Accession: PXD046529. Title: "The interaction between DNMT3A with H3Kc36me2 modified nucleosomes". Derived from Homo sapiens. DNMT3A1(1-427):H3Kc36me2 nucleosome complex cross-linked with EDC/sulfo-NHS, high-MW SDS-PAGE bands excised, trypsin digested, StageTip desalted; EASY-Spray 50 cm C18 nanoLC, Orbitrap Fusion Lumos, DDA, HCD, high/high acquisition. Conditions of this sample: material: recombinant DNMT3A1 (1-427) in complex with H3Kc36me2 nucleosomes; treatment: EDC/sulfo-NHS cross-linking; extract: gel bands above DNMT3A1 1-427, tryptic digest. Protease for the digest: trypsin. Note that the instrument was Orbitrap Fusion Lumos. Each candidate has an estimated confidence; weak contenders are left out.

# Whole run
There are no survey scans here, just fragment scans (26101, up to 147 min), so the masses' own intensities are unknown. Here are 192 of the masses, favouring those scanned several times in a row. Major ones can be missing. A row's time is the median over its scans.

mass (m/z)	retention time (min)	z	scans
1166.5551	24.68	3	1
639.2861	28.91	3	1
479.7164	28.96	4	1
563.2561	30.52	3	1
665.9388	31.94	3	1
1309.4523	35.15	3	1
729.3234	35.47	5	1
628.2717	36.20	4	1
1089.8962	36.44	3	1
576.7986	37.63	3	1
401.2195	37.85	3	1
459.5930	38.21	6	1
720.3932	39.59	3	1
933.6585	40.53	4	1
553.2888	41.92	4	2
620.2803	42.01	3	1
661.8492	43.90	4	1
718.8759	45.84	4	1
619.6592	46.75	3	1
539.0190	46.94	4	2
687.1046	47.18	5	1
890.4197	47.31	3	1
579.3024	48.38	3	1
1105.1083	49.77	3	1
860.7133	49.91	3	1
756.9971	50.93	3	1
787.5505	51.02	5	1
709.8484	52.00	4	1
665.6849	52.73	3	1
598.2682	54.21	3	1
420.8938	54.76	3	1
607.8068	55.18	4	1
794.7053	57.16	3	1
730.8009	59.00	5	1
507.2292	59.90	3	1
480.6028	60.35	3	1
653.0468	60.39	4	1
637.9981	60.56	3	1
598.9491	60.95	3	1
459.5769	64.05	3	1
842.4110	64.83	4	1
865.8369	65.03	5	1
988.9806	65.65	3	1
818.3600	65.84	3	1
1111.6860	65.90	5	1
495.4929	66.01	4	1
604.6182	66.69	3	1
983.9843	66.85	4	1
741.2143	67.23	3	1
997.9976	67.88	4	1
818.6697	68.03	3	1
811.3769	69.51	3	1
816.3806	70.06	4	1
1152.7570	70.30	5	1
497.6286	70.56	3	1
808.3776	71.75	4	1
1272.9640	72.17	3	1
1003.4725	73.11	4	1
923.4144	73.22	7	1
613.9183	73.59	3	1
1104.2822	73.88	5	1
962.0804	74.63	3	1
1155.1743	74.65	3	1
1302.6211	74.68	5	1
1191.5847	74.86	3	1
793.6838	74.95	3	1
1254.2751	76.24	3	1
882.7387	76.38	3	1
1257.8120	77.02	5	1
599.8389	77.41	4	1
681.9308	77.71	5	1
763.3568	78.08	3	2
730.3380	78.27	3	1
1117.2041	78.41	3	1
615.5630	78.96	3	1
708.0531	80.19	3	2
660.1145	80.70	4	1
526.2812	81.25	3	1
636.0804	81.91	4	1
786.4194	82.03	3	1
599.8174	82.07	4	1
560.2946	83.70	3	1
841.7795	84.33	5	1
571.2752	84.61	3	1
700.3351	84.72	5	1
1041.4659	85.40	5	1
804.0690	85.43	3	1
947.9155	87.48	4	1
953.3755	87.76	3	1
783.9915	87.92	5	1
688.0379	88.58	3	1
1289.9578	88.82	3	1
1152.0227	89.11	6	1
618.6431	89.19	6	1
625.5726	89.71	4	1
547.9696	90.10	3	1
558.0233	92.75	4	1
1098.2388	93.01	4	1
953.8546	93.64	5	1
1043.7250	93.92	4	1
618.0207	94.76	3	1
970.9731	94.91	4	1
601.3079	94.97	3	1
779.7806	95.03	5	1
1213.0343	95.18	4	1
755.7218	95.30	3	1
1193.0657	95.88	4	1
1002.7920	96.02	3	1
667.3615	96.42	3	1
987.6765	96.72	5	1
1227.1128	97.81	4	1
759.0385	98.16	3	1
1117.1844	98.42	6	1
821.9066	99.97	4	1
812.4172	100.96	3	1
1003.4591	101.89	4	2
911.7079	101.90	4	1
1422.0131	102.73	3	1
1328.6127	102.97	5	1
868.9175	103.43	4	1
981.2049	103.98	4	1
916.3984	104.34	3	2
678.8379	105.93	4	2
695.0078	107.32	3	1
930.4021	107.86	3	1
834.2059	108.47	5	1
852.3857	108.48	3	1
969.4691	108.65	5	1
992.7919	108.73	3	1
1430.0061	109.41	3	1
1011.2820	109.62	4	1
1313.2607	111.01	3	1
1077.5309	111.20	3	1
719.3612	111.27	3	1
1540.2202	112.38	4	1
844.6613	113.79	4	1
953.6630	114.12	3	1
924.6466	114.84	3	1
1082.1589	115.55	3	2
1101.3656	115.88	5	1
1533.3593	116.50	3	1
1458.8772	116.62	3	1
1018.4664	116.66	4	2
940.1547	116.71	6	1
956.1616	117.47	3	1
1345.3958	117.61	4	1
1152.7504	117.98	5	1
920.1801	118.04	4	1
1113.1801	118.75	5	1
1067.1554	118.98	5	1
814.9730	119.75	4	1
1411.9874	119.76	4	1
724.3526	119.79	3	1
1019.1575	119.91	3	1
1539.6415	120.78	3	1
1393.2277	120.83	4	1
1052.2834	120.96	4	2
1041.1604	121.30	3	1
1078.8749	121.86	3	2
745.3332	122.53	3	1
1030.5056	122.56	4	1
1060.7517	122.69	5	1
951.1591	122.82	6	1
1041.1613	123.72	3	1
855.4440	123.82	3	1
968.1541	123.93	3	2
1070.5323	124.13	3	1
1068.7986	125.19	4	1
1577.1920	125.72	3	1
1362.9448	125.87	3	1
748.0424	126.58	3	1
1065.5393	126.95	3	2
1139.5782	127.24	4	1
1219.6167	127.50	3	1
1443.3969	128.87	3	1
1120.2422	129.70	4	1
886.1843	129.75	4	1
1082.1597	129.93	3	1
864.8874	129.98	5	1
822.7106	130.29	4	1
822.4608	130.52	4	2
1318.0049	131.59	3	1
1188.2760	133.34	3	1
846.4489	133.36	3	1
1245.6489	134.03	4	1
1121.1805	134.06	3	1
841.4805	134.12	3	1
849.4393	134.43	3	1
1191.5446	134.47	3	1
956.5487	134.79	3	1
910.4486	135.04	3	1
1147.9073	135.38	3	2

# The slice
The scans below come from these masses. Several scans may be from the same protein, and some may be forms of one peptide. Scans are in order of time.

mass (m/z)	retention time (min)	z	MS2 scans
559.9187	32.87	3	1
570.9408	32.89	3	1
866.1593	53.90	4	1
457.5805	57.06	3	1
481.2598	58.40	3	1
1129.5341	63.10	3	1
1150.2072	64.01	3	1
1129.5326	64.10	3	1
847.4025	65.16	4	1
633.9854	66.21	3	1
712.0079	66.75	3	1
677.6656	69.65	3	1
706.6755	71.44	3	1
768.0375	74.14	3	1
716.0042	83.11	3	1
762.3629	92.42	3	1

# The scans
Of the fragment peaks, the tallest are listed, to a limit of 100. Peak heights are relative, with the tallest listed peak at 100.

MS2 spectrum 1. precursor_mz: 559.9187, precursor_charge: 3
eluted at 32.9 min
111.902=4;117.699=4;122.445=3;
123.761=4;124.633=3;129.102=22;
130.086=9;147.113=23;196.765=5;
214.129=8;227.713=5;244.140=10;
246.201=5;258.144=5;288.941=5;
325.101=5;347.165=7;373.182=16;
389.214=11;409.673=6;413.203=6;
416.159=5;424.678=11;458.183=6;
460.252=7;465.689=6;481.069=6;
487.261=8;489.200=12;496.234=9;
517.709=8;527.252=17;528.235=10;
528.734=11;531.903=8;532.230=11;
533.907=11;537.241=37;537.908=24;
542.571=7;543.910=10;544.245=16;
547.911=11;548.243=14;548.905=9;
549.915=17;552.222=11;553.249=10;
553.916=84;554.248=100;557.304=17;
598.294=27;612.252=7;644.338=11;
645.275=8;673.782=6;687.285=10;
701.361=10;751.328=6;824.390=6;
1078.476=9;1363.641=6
Suggested sequence: RSEPQPEEGSPAGGQK with an aluminium ion in place of three protons (+23.958 Da); the site is not settled, 90%
Annotated peaks: 129.10 (y1-H2O); 130.09 (y1-NH3); 147.11 (y1); 244.14 (b2); 258.14 (y2-NH3); 373.18 (b3); 389.21 (y4); 424.68 (b7^2); 460.25 (y5); 489.20 (b8^2); 517.71 (b9^2); 552.22 (b10-H2O^2); 553.92 (precursor-H2O^3); 554.25 (precursor-NH3^3); 557.30 (y6); 598.29 (b5); 644.34 (y7); 645.28 (b12^2); 673.78 (b13^2); 701.36 (y8)

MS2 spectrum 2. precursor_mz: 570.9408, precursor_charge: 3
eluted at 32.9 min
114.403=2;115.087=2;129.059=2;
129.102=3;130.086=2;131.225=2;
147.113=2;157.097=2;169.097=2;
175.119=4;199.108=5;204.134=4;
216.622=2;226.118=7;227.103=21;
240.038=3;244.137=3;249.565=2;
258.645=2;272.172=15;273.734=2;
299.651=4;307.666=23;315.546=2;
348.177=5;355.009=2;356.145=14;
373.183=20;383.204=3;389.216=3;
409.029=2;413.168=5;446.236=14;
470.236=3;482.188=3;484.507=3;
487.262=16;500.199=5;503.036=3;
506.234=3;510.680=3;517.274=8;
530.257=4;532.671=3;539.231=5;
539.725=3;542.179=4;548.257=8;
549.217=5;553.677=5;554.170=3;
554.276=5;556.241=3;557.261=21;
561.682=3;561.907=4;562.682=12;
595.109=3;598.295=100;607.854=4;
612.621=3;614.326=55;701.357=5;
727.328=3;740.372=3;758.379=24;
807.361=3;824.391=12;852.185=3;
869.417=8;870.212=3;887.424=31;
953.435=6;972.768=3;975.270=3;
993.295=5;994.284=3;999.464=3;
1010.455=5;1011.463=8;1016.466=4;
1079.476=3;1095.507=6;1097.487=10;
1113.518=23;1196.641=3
Suggested sequence: unknown

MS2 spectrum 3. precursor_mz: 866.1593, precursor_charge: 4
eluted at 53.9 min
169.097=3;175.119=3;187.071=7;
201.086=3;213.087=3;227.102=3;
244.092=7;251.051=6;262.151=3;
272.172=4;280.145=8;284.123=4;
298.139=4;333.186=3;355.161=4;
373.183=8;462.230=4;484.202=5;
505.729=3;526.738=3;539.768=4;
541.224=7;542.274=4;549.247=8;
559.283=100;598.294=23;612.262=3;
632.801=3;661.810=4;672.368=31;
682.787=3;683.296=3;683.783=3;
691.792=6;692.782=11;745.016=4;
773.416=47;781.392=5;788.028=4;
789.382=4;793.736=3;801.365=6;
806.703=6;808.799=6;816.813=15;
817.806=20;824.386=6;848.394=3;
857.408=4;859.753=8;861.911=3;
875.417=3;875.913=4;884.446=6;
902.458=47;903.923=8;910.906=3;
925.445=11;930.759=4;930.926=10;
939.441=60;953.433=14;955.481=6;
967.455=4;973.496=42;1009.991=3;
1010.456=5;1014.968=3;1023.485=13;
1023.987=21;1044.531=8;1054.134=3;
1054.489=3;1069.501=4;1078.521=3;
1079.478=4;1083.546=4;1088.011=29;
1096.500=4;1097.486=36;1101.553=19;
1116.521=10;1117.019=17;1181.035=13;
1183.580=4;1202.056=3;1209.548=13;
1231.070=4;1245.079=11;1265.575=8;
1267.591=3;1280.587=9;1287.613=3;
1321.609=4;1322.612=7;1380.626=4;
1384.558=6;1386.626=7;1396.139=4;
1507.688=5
Suggested sequence: RSEPQPEEGSPAGGQK(cam)GGAPAEGEGAAETLPEASR, 70%; else something unlisted, 30%
Annotated peaks: 169.10 (int PA); 175.12 (y1); 187.07 (int EG); 201.09 (int AE); 227.10 (int EP); 244.09 (int GEG); 262.15 (y2); 280.15 (y5^2); 298.14 (int PAE); 333.19 (y3); 355.16 (int EPQ); 373.18 (b3); 462.23 (y4); 484.20 (int QPEE); 505.73 (b9^2); 541.22 (int PAEGEG); 542.27 (y11-H2O^2); 549.25 (b10^2); 559.28 (y5); 598.29 (b5); 672.37 (y6); 773.42 (y7); 806.70 (b25^3); 824.39 (b7); 848.39 (y18-NH3^2); 861.91 (precursor-NH3^4); 875.42 (b17^2); 875.91 (b17^2 isotope); 884.45 (y8-H2O); 902.46 (y8); 903.92 (b18^2); 930.76 (b29^3); 930.93 (b19-NH3^2); 939.44 (b19^2); 953.43 (b8); 955.48 (y9-H2O); 973.50 (y9); 1010.46 (b9); 1014.97 (b21-NH3^2); 1023.49 (b21^2); 1023.99 (b21^2 isotope); 1044.53 (y10); 1079.48 (b10-H2O); 1083.55 (y11-H2O); 1088.01 (b22^2); 1096.50 (b34^3); 1097.49 (b10); 1101.55 (y11); 1116.52 (b23^2); 1117.02 (b23^2 isotope); 1181.04 (b24^2); 1209.55 (b25^2); 1245.08 (b26^2); 1265.58 (b12); 1280.59 (b27^2); 1287.61 (y13); 1386.63 (b29-H2O^2); 1507.69 (b15)

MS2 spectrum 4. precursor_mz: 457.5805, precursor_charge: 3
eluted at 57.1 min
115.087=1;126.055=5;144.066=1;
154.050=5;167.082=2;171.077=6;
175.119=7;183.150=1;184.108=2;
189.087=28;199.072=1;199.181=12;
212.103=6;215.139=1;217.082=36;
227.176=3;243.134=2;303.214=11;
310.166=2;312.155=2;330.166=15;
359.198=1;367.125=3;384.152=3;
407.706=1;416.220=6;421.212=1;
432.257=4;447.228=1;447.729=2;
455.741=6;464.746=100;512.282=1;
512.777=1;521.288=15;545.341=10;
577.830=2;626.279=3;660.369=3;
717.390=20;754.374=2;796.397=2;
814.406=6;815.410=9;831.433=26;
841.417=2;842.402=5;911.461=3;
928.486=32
Suggested sequence: SELLPNGDLEKR, 99%
Annotated peaks: 175.12 (y1); 184.11 (int PN-CO); 189.09 (a2); 199.07 (b2-H2O); 199.18 (int LL-CO); 212.10 (int PN); 215.14 (int EL-CO); 217.08 (b2); 227.18 (int LL); 243.13 (int EL); 303.21 (y2); 312.16 (b3-H2O); 330.17 (b3); 359.20 (y6^2); 384.15 (int PNGD); 407.71 (y7-NH3^2); 416.22 (y7^2); 432.26 (y3); 455.74 (y8-H2O^2); 464.75 (y8^2); 512.28 (y9-H2O^2); 512.78 (y9-NH3^2); 521.29 (y9^2); 545.34 (y4); 577.83 (y10^2); 626.28 (int PNGDLE); 660.37 (y5); 717.39 (y6); 814.41 (y7-NH3); 831.43 (y7); 911.46 (y8-NH3); 928.49 (y8)

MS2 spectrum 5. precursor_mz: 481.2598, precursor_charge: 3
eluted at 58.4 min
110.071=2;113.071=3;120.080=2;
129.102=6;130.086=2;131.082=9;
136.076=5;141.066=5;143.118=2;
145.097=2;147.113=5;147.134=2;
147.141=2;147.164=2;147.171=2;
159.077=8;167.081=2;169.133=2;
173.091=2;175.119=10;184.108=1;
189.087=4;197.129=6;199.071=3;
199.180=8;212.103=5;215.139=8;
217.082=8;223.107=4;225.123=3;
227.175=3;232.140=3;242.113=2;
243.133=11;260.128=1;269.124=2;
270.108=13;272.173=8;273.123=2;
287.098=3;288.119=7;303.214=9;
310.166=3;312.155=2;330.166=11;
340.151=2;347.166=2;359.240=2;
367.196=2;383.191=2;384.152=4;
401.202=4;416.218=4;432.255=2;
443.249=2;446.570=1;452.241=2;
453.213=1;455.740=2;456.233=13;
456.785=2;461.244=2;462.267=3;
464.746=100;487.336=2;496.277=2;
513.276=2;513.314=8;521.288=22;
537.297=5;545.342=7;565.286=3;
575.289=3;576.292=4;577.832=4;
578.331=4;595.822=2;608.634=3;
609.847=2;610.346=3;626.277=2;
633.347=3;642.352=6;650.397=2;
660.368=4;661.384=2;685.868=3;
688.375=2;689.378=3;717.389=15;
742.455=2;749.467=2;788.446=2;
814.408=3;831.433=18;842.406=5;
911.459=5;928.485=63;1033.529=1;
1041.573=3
Compared with scan 4, this peptide measures about 71.04 Da heavier. The peaks in common include scan 4's y5, y6, y7, y7^2, y8, y8^2, y9^2 and y10^2. Shifted by that mass: that scan's b2 to 288.12 (b3 here), b3 to 401.20 (b4 here).
Suggested sequence: ASELLPNGDLEKR, 99%
Annotated peaks: 131.08 (a2); 141.07 (b2-H2O); 159.08 (b2); 175.12 (y1); 184.11 (int PN-CO); 189.09 (int SE-CO); 199.07 (int SE-H2O); 199.18 (int LL-CO); 212.10 (int PN); 215.14 (int EL-CO); 217.08 (int SE); 225.12 (int EL-H2O); 227.18 (int LL); 243.13 (int EL); 269.12 (int PNG); 270.11 (b3-H2O); 287.10 (int NGD); 288.12 (b3); 303.21 (y2); 312.16 (int SEL-H2O); 330.17 (int SEL); 383.19 (b4-H2O); 384.15 (int PNGD); 401.20 (b4); 416.22 (y7^2); 432.26 (y3); 443.25 (int SELL); 455.74 (y8-H2O^2); 456.23 (y8-NH3^2); 464.75 (y8^2); 496.28 (b5-H2O); 521.29 (y9^2); 545.34 (y4); 577.83 (y10^2); 578.33 (y10^2 isotope); 626.28 (int PNGDLE); 633.35 (y11-H2O^2); 642.35 (y11^2); 660.37 (y5); 685.87 (y12^2); 717.39 (y6); 814.41 (y7-NH3); 831.43 (y7); 911.46 (y8-NH3); 928.49 (y8); 1041.57 (y9)

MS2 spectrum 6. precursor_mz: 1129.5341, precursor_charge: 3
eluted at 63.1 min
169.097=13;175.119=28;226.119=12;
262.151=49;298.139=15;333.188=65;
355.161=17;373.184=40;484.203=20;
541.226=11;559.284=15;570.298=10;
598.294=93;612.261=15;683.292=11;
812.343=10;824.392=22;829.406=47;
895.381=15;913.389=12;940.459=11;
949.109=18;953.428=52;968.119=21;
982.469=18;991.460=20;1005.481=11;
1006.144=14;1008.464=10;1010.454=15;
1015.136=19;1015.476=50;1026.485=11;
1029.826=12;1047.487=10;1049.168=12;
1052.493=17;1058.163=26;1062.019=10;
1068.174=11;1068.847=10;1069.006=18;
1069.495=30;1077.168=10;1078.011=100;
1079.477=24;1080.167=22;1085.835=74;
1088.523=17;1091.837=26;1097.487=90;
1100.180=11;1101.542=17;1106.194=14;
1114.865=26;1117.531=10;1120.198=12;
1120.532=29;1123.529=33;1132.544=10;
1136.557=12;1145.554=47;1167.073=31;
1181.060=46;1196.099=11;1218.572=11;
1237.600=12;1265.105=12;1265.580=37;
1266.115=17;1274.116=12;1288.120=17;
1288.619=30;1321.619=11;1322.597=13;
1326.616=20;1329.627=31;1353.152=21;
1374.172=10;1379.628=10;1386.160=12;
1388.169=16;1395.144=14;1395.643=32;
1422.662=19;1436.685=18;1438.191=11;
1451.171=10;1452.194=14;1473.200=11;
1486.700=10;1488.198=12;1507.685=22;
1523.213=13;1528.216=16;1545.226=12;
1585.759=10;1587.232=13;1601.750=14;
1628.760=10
Suggested sequence: RSEPQPEEGSPAGGQKGGAPAE(-h2o)GEGAAETLPEASR, 20%; else RSEPQPEEGSPAGGQKGGAPAEGE(-h2o)GAAETLPEASR, 15%; else something unlisted, 65%
These differ only in where the modification sits.
Annotated peaks (best match): 175.12 (y1); 226.12 (int PAG); 262.15 (y2); 298.14 (int PEA); 333.19 (y3); 355.16 (int EPQ); 373.18 (b3); 484.20 (int QPEE); 559.28 (y5); 570.30 (a5); 598.29 (b5); 824.39 (b7); 940.46 (y20^2); 953.43 (b8); 1005.48 (y32^3); 1010.45 (b9); 1069.50 (a10); 1079.48 (b10-H2O); 1088.52 (y24-NH3^2); 1097.49 (b10); 1101.54 (y11); 1123.53 (precursor-H2O^3); 1136.56 (y25-H2O^2); 1145.55 (y25^2); 1265.58 (b12); 1322.60 (b13); 1379.63 (b14); 1386.16 (y30-H2O^2); 1395.14 (y30^2); 1395.64 (y30^2 isotope); 1507.69 (b15)

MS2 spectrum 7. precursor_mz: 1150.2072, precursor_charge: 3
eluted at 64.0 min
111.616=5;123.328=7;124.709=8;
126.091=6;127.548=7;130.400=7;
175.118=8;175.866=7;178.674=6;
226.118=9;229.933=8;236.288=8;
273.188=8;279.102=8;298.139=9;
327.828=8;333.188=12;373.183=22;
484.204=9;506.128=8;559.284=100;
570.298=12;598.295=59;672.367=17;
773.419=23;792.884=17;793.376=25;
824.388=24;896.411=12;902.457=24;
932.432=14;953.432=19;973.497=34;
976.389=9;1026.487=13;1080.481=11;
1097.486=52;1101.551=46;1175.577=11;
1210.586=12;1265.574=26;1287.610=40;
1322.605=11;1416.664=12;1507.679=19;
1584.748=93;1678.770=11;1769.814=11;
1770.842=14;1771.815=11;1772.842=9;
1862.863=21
Suggested sequence: RSEPQPEEGSPAGGQK(ac)GGAPAEGEGAAETLPEASR picked at isotope +2, 99%
Annotated peaks: 126.09 (immonium K(ac)-NH3); 175.12 (y1); 226.12 (int PQ); 298.14 (int PAE); 333.19 (y3); 373.18 (b3); 484.20 (int QPEE); 559.28 (y5); 570.30 (a5); 598.30 (b5); 672.37 (y6); 773.42 (y7); 792.88 (y16^2); 824.39 (b7); 896.41 (b18^2); 902.46 (y8); 953.43 (b8); 973.50 (y9); 1097.49 (b10); 1101.55 (y11); 1175.58 (y25^2); 1265.57 (b12); 1287.61 (y13); 1322.61 (b13); 1416.66 (y14); 1507.68 (b15); 1584.75 (y16); 1769.81 (y19); 1862.86 (b19)

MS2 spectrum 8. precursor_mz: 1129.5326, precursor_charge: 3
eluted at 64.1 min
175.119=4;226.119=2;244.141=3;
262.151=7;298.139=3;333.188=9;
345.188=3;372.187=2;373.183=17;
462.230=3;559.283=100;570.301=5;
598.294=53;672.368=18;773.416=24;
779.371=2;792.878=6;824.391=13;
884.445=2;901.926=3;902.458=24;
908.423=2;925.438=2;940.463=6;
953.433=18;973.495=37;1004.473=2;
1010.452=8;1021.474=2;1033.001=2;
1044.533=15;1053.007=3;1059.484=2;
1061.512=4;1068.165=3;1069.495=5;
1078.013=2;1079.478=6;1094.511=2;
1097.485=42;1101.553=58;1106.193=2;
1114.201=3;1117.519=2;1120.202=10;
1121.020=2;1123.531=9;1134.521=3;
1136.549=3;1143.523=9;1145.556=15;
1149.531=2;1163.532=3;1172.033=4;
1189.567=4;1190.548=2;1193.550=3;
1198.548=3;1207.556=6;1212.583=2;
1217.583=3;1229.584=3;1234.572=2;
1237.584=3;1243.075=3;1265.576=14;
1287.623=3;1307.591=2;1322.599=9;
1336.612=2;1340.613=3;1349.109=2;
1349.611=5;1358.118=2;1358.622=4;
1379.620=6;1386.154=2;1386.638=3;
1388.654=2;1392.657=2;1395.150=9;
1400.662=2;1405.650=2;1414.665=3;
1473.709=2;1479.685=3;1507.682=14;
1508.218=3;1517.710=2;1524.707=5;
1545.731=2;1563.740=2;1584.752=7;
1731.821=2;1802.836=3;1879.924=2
Suggested sequence: unidentified

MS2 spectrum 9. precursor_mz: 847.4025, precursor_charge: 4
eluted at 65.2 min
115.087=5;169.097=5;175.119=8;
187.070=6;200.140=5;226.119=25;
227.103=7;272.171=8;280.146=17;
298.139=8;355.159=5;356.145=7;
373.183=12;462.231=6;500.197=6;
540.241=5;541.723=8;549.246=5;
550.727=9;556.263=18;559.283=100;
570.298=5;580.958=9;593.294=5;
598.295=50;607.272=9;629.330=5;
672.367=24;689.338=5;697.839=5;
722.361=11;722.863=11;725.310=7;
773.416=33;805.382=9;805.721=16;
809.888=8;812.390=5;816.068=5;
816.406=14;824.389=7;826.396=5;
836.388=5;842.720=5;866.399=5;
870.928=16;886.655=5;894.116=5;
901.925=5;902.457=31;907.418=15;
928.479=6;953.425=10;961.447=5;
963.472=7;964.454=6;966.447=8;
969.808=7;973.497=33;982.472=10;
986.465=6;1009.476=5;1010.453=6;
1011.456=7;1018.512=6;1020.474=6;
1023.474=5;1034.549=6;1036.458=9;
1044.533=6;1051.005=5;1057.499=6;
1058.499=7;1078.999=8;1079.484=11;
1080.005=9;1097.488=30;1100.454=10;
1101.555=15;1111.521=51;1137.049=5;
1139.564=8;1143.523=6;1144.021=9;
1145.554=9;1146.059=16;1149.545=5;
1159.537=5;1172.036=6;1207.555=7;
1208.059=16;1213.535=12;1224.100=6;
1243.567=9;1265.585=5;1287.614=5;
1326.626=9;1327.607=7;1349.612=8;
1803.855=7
Suggested sequence: no confident match

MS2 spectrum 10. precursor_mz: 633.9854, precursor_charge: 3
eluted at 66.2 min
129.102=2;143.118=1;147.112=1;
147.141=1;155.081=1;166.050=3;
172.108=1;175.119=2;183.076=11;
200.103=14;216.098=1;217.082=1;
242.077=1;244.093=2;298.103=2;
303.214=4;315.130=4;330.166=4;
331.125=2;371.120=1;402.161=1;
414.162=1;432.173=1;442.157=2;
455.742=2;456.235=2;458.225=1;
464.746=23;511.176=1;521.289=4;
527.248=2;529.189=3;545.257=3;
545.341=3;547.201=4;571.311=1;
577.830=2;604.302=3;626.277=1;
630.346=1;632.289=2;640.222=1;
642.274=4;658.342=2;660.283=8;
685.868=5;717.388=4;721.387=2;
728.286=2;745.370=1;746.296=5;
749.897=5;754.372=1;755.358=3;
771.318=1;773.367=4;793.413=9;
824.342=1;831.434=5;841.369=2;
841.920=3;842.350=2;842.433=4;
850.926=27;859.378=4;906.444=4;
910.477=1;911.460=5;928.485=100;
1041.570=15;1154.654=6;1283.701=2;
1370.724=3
Relative to scan 5, this peptide measures about 458.18 Da heavier. The peaks in common include that scan's y6, y7, y8, y8^2, y9, y9^2, y10^2 and y12^2. Moved by the same mass: that scan's b3 to 746.30 (b8 here), b4 to 859.38 (b9 here).
Suggested sequence: AQDSGASELLPNGDLEKR, 99%
Annotated peaks: 172.11 (a2); 175.12 (y1); 183.08 (b2-NH3); 200.10 (b2); 216.10 (int SGA); 217.08 (int SE); 244.09 (int QD); 298.10 (b3-NH3); 303.21 (y2); 315.13 (b3); 330.17 (int SEL); 331.13 (int QDS); 402.16 (b4); 442.16 (b5-NH3); 455.74 (y8-H2O^2); 456.24 (y8-NH3^2); 464.75 (y8^2); 521.29 (y9^2); 545.34 (y4); 577.83 (y10^2); 626.28 (int PNGDLE); 685.87 (y12^2); 717.39 (y6); 721.39 (y13^2); 728.29 (b8-H2O); 746.30 (b8); 749.90 (y14^2); 793.41 (y15^2); 831.43 (y7); 841.37 (b9-H2O); 841.92 (y16-H2O^2); 842.35 (b9-NH3); 850.93 (y16^2); 859.38 (b9); 906.44 (y17-NH3^2); 910.48 (y8-H2O); 911.46 (y8-NH3); 928.49 (y8); 1041.57 (y9); 1154.65 (y10); 1283.70 (y11); 1370.72 (y12)

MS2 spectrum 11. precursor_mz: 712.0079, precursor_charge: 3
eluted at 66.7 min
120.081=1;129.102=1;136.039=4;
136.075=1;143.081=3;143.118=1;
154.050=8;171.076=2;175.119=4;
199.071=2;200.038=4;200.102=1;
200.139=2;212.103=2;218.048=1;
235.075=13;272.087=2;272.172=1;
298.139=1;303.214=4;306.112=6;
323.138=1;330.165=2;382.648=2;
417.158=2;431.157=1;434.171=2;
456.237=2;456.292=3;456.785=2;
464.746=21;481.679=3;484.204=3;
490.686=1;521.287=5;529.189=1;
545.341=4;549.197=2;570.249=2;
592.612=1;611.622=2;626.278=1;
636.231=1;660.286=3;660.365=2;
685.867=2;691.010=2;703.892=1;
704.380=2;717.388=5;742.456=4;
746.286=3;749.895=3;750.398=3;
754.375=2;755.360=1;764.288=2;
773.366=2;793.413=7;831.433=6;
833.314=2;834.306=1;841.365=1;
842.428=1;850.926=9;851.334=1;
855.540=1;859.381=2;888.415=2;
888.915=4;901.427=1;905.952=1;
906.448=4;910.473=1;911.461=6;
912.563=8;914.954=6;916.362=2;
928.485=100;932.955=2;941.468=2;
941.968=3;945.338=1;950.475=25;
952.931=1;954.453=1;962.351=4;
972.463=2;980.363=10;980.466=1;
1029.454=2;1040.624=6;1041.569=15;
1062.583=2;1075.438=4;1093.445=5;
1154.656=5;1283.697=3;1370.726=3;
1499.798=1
Against scan 10, the neutral mass is about 234.07 Da heavier. The peaks in common include scan 10's y9^2, y10, y11, y12, y12^2, y14^2, y15^2 and y16^2. Shifted by that mass: scan 10's b2 to 434.17 (b4 here), b3 to 549.20 (b5 here), b4 to 636.23 (b6 here), b8 to 980.36 (b10 here), b9 to 1093.45 (b11 here).
Suggested sequence: SM(ox)AQDSGASELLPNGDLEKR, 99%
Annotated peaks: 171.08 (b2-CH4SO); 175.12 (y1); 200.10 (int AQ); 212.10 (int PN); 235.08 (b2); 303.21 (y2); 306.11 (b3); 330.17 (int SEL); 434.17 (b4); 456.24 (y8-NH3^2); 464.75 (y8^2); 521.29 (y9^2); 545.34 (y4); 549.20 (b5); 626.28 (int PNGDLE); 636.23 (b6); 660.37 (y5); 685.87 (y12^2); 717.39 (y6); 749.90 (y14^2); 750.40 (y14^2 isotope); 764.29 (b8); 793.41 (y15^2); 831.43 (y7); 833.31 (b9-H2O); 850.93 (y16^2); 905.95 (y17-H2O^2); 906.45 (y17-NH3^2); 910.47 (y8-H2O); 911.46 (y8-NH3); 914.95 (y17^2); 916.36 (b10-CH4SO); 928.49 (y8); 941.47 (y18-H2O^2); 941.97 (y18-NH3^2); 950.48 (y18^2); 962.35 (b10-H2O); 980.36 (b10); 1029.45 (b11-CH4SO); 1041.57 (y9); 1075.44 (b11-H2O); 1093.45 (b11); 1154.66 (y10); 1283.70 (y11); 1370.73 (y12)

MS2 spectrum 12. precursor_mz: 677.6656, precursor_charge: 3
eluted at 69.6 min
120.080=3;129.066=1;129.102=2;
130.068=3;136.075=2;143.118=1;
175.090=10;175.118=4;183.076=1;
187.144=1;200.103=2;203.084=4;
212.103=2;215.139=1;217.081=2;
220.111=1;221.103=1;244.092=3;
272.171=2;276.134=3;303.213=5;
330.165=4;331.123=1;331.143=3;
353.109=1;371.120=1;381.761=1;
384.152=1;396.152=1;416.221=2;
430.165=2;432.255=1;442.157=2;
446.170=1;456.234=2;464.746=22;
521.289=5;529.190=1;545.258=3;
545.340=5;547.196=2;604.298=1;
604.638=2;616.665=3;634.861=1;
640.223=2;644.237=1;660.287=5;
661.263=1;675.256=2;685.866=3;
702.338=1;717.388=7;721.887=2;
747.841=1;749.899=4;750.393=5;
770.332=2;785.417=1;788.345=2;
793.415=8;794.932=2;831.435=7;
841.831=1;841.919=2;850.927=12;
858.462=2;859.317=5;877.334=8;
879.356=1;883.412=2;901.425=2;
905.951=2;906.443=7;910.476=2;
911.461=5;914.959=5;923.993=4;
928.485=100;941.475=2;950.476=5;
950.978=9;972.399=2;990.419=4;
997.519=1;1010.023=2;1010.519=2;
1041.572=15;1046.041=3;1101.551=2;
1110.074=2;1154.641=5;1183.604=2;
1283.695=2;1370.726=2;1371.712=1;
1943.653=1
Relative to scan 10, the neutral mass is about 131.04 Da heavier. Recurring here: scan 10's y9^2, y10, y11, y12, y12^2, y14^2, y15^2 and y16^2. Shifted by that mass: scan 10's b2 to 331.14 (b3 here), b3 to 446.17 (b4 here), b8 to 877.33 (b9 here), b9 to 990.42 (b10 here).
Suggested sequence: MAQDSGASELLPNGDLEKR, 99%
Annotated peaks: 129.07 (int GA); 175.09 (a2); 175.12 (y1); 200.10 (int AQ); 203.08 (b2); 212.10 (int PN); 217.08 (int SE); 244.09 (int QD); 303.21 (y2); 330.17 (int SEL); 331.12 (int QDS); 331.14 (b3); 384.15 (int PNGD); 416.22 (y7^2); 432.26 (y3); 446.17 (b4); 456.23 (y8-NH3^2); 464.75 (y8^2); 521.29 (y9^2); 545.34 (y4); 644.24 (b7-NH3); 661.26 (b7); 685.87 (y12^2); 717.39 (y6); 749.90 (y14^2); 793.42 (y15^2); 831.44 (y7); 841.92 (y16-H2O^2); 850.93 (y16^2); 859.32 (b9-H2O); 877.33 (b9); 905.95 (y17-H2O^2); 906.44 (y17-NH3^2); 910.48 (y8-H2O); 911.46 (y8-NH3); 914.96 (y17^2); 928.49 (y8); 941.48 (y18-H2O^2); 950.48 (y18^2); 950.98 (y18^2 isotope); 972.40 (b10-H2O); 990.42 (b10); 1041.57 (y9); 1154.64 (y10); 1283.70 (y11); 1370.73 (y12)

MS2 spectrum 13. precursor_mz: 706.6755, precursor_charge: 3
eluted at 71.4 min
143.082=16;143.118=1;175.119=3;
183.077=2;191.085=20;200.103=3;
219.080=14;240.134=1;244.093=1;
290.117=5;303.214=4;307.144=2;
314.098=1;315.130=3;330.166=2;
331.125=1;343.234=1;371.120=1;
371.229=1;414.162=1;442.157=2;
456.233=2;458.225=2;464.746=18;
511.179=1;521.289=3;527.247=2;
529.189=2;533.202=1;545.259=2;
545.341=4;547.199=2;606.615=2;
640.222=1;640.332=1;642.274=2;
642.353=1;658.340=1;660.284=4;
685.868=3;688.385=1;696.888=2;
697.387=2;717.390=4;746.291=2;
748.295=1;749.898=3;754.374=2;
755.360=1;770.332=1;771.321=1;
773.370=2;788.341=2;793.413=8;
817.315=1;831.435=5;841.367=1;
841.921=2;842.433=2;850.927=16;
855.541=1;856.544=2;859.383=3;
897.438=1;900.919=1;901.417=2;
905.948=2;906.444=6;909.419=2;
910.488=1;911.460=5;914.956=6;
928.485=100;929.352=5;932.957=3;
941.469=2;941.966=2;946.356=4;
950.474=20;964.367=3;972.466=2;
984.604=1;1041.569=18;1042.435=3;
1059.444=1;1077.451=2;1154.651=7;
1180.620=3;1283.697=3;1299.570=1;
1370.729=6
Compared with scan 11, the neutral mass is about 16.00 Da lighter. The peaks in common include scan 11's y11, y12, y12^2, y14^2, y15^2, y16^2, y17^2 and y18^2. Moved by the same mass: that scan's b2 to 219.08, b3 to 290.12, b5 to 533.20, b8 to 748.30, b10 to 964.37.
Suggested sequence: SMAQDSGASELLPNGDLEKR, 99%
Annotated peaks: 175.12 (y1); 191.09 (a2); 200.10 (int AQ); 219.08 (b2); 244.09 (int QD); 290.12 (b3); 303.21 (y2); 315.13 (int AQD); 330.17 (int SEL); 331.13 (int QDS); 371.23 (int LEK); 456.23 (y8-NH3^2); 464.75 (y8^2); 521.29 (y9^2); 533.20 (b5); 545.34 (y4); 642.35 (y11^2); 685.87 (y12^2); 717.39 (y6); 748.30 (b8); 749.90 (y14^2); 793.41 (y15^2); 817.32 (b9-H2O); 831.44 (y7); 841.92 (y16-H2O^2); 850.93 (y16^2); 905.95 (y17-H2O^2); 906.44 (y17-NH3^2); 911.46 (y8-NH3); 914.96 (y17^2); 928.49 (y8); 941.47 (y18-H2O^2); 941.97 (y18-NH3^2); 946.36 (b10-H2O); 950.47 (y18^2); 964.37 (b10); 1041.57 (y9); 1059.44 (b11-H2O); 1077.45 (b11); 1154.65 (y10); 1283.70 (y11); 1370.73 (y12)

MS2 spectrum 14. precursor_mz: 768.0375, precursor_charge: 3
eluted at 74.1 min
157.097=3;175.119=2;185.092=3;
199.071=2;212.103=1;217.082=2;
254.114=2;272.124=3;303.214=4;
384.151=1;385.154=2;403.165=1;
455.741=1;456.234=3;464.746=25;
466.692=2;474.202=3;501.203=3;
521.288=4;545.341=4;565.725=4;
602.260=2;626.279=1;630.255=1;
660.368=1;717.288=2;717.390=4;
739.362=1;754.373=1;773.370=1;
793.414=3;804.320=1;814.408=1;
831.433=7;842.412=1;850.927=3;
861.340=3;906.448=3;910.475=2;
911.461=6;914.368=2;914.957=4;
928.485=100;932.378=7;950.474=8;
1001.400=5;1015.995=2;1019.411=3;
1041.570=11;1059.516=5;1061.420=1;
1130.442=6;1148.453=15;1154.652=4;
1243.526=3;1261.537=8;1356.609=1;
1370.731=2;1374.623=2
Against scan 13, this peptide measures about 184.09 Da heavier. Shared peaks include scan 13's y9, y9^2, y10, y12, y15^2, y16^2, y17^2 and y18^2. Moved by the same mass: scan 13's b2 to 403.17 (b4 here), b3 to 474.20 (b5 here), b5 to 717.29 (b7 here), b8 to 932.38 (b10 here), b10 to 1148.45 (b12 here).
Suggested sequence: SPSMAQDSGASELLPNGDLEKR, 95%
Annotated peaks: 157.10 (a2); 175.12 (y1); 185.09 (b2); 199.07 (int SE-H2O); 212.10 (int PN); 217.08 (int SE); 254.11 (b3-H2O); 272.12 (b3); 303.21 (y2); 384.15 (int PNGD); 385.15 (b4-H2O); 403.17 (b4); 455.74 (y8-H2O^2); 456.23 (y8-NH3^2); 464.75 (y8^2); 474.20 (b5); 521.29 (y9^2); 545.34 (y4); 602.26 (b6); 626.28 (int PNGDLE); 630.26 (int PSMAQD); 660.37 (y5); 717.29 (b7); 717.39 (y6); 793.41 (y15^2); 804.32 (b8); 814.41 (y7-NH3); 831.43 (y7); 842.41 (y16-NH3^2); 850.93 (y16^2); 861.34 (b9); 906.45 (y17-NH3^2); 910.48 (y8-H2O); 911.46 (y8-NH3); 914.37 (b10-H2O); 914.96 (y17^2); 928.49 (y8); 932.38 (b10); 950.47 (y18^2); 1001.40 (b11-H2O); 1016.00 (y19^2); 1019.41 (b11); 1041.57 (y9); 1059.52 (y20^2); 1130.44 (b12-H2O); 1148.45 (b12); 1154.65 (y10); 1243.53 (b13-H2O); 1261.54 (b13); 1356.61 (b14-H2O); 1370.73 (y12); 1374.62 (b14)

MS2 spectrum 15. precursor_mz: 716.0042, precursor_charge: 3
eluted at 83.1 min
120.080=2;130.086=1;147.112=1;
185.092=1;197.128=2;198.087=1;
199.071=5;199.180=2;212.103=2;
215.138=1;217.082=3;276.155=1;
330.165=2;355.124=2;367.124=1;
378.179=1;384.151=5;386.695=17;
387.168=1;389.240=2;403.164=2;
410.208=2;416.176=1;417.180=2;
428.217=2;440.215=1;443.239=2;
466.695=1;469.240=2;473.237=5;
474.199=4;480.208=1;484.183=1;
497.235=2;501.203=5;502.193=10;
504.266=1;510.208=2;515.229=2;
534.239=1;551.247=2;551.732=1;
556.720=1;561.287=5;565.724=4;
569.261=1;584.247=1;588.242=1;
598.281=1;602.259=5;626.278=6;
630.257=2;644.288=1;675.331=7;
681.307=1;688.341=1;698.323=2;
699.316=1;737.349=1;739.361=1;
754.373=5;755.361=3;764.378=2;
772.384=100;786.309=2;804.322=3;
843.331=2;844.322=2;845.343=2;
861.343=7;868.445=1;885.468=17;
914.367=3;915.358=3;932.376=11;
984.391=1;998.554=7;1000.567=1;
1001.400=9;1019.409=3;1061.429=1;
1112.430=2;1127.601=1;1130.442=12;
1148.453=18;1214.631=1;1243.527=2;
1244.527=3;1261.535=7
Relative to scan 14, this peptide measures about 156.10 Da lighter. The peaks in common include scan 14's b5, b6, b8, b9, b10, b11, b12 and b13. Shifted by that mass: scan 14's y2 to 147.11 (y1 here), y4 to 389.24 (y3 here), y5 to 504.27 (y4 here), y6 to 561.29 (y5 here), y7 to 675.33 (y6 here).
Suggested sequence: SPSMAQDSGASELLPNGDLEK, 99%
Annotated peaks: 130.09 (y1-NH3); 147.11 (y1); 185.09 (b2); 199.07 (int SE-H2O); 212.10 (int PN); 217.08 (int SE); 276.16 (y2); 330.17 (int SEL); 378.18 (y7-NH3^2); 384.15 (int PNGD); 386.70 (y7^2); 387.17 (int PSMA); 389.24 (y3); 403.16 (b4); 443.24 (y8^2); 474.20 (b5); 497.24 (int PNGDL); 504.27 (y4); 515.23 (int PSMAQ); 561.29 (y5); 584.25 (b6-H2O); 602.26 (b6); 626.28 (int PNGDLE); 630.26 (int PSMAQD); 675.33 (y6); 754.37 (y7-H2O); 755.36 (y7-NH3); 772.38 (y7); 786.31 (b8-H2O); 804.32 (b8); 843.33 (b9-H2O); 861.34 (b9); 868.45 (y8-NH3); 885.47 (y8); 914.37 (b10-H2O); 915.36 (b10-NH3); 932.38 (b10); 998.55 (y9); 1001.40 (b11-H2O); 1019.41 (b11); 1127.60 (y10); 1130.44 (b12-H2O); 1148.45 (b12); 1214.63 (y11); 1243.53 (b13-H2O); 1244.53 (b13-H2O isotope); 1261.54 (b13)

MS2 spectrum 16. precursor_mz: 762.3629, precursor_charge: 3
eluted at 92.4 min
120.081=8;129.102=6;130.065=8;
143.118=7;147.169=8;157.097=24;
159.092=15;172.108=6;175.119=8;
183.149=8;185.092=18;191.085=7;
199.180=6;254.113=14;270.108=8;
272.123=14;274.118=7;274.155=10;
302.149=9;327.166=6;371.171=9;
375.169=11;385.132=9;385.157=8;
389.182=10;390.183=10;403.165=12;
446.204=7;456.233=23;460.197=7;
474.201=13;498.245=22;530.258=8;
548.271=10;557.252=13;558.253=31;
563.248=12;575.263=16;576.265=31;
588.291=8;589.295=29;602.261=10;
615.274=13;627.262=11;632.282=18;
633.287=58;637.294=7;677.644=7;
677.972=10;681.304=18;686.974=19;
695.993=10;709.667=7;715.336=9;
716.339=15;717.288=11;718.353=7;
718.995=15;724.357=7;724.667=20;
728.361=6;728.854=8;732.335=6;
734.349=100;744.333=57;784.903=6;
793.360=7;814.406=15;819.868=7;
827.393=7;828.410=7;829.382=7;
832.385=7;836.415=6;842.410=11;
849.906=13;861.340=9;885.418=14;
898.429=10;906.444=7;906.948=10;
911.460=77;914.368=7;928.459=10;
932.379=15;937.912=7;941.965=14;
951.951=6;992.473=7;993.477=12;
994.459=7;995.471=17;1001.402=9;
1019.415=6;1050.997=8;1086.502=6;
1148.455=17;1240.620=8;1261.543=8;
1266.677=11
Against scan 14, the neutral mass is about 17.02 Da lighter. Recurring here: scan 14's b6, b7, b9, b10, b11, b12, b13 and y1. Moved by the same mass, divided by the ion's charge: that scan's y7 to 814.41, y8 to 911.46, y8^2 to 456.23, y15^2 to 784.90, y16^2 to 842.41.
Suggested sequence: SPSMAQDSGASELLPN(-nh3)GDLEKR, 60%; else something unlisted, 40%
Annotated peaks: 157.10 (a2); 175.12 (y1); 185.09 (b2); 254.11 (b3-H2O); 272.12 (b3); 375.17 (a4); 385.16 (b4-H2O); 403.17 (b4); 446.20 (a5); 456.23 (y8^2); 474.20 (b5); 602.26 (b6); 717.29 (b7); 784.90 (y15^2); 814.41 (y7); 842.41 (y16^2); 861.34 (b9); 906.44 (y17^2); 906.95 (y17^2 isotope); 911.46 (y8); 914.37 (b10-H2O); 932.38 (b10); 941.97 (y18^2); 1001.40 (b11-H2O); 1019.42 (b11); 1051.00 (y20^2); 1148.46 (b12); 1261.54 (b13); 1266.68 (y11)

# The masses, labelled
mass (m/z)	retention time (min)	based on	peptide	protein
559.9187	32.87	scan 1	RSEPQPEEGSPAGGQK with an aluminium ion in place of three protons (+23.958 Da) (unlocalised)	DNMT3A
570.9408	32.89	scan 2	no label	-
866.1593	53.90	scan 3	RSEPQPEEGSPAGGQK(cam)GGAPAEGEGAAETLPEASR (uncertain)	DNMT3A, if the peptide is right
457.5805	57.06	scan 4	SELLPNGDLEKR	DNMT3A
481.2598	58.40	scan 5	ASELLPNGDLEKR	DNMT3A
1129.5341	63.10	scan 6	RSEPQPEEGSPAGGQKGGAPAE(-h2o)GEGAAETLPEASR (only a guess)	DNMT3A, if the peptide is right
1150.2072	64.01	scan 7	RSEPQPEEGSPAGGQK(ac)GGAPAEGEGAAETLPEASR picked at isotope +2	DNMT3A
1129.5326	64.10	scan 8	no label	-
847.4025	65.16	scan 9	no label	-
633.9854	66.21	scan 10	AQDSGASELLPNGDLEKR	DNMT3A
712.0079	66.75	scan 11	SM(ox)AQDSGASELLPNGDLEKR	DNMT3A
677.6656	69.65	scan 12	MAQDSGASELLPNGDLEKR	DNMT3A
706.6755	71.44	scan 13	SMAQDSGASELLPNGDLEKR	DNMT3A
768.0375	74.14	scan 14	SPSMAQDSGASELLPNGDLEKR	DNMT3A
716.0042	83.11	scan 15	SPSMAQDSGASELLPNGDLEK	DNMT3A
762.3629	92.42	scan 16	SPSMAQDSGASELLPN(-nh3)GDLEKR (uncertain)	DNMT3A, if the peptide is right

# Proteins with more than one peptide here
- Scans 1, 4, 5, 7, 10, 11, 12, 13, 14 and 15: 9 peptides of DNA (cytosine-5)-methyltransferase 3A (DNMT3A, Q9Y6K1). These scans cover residues 75-130 of its 912 residues. Scans 3, 6 and 16 may belong here too.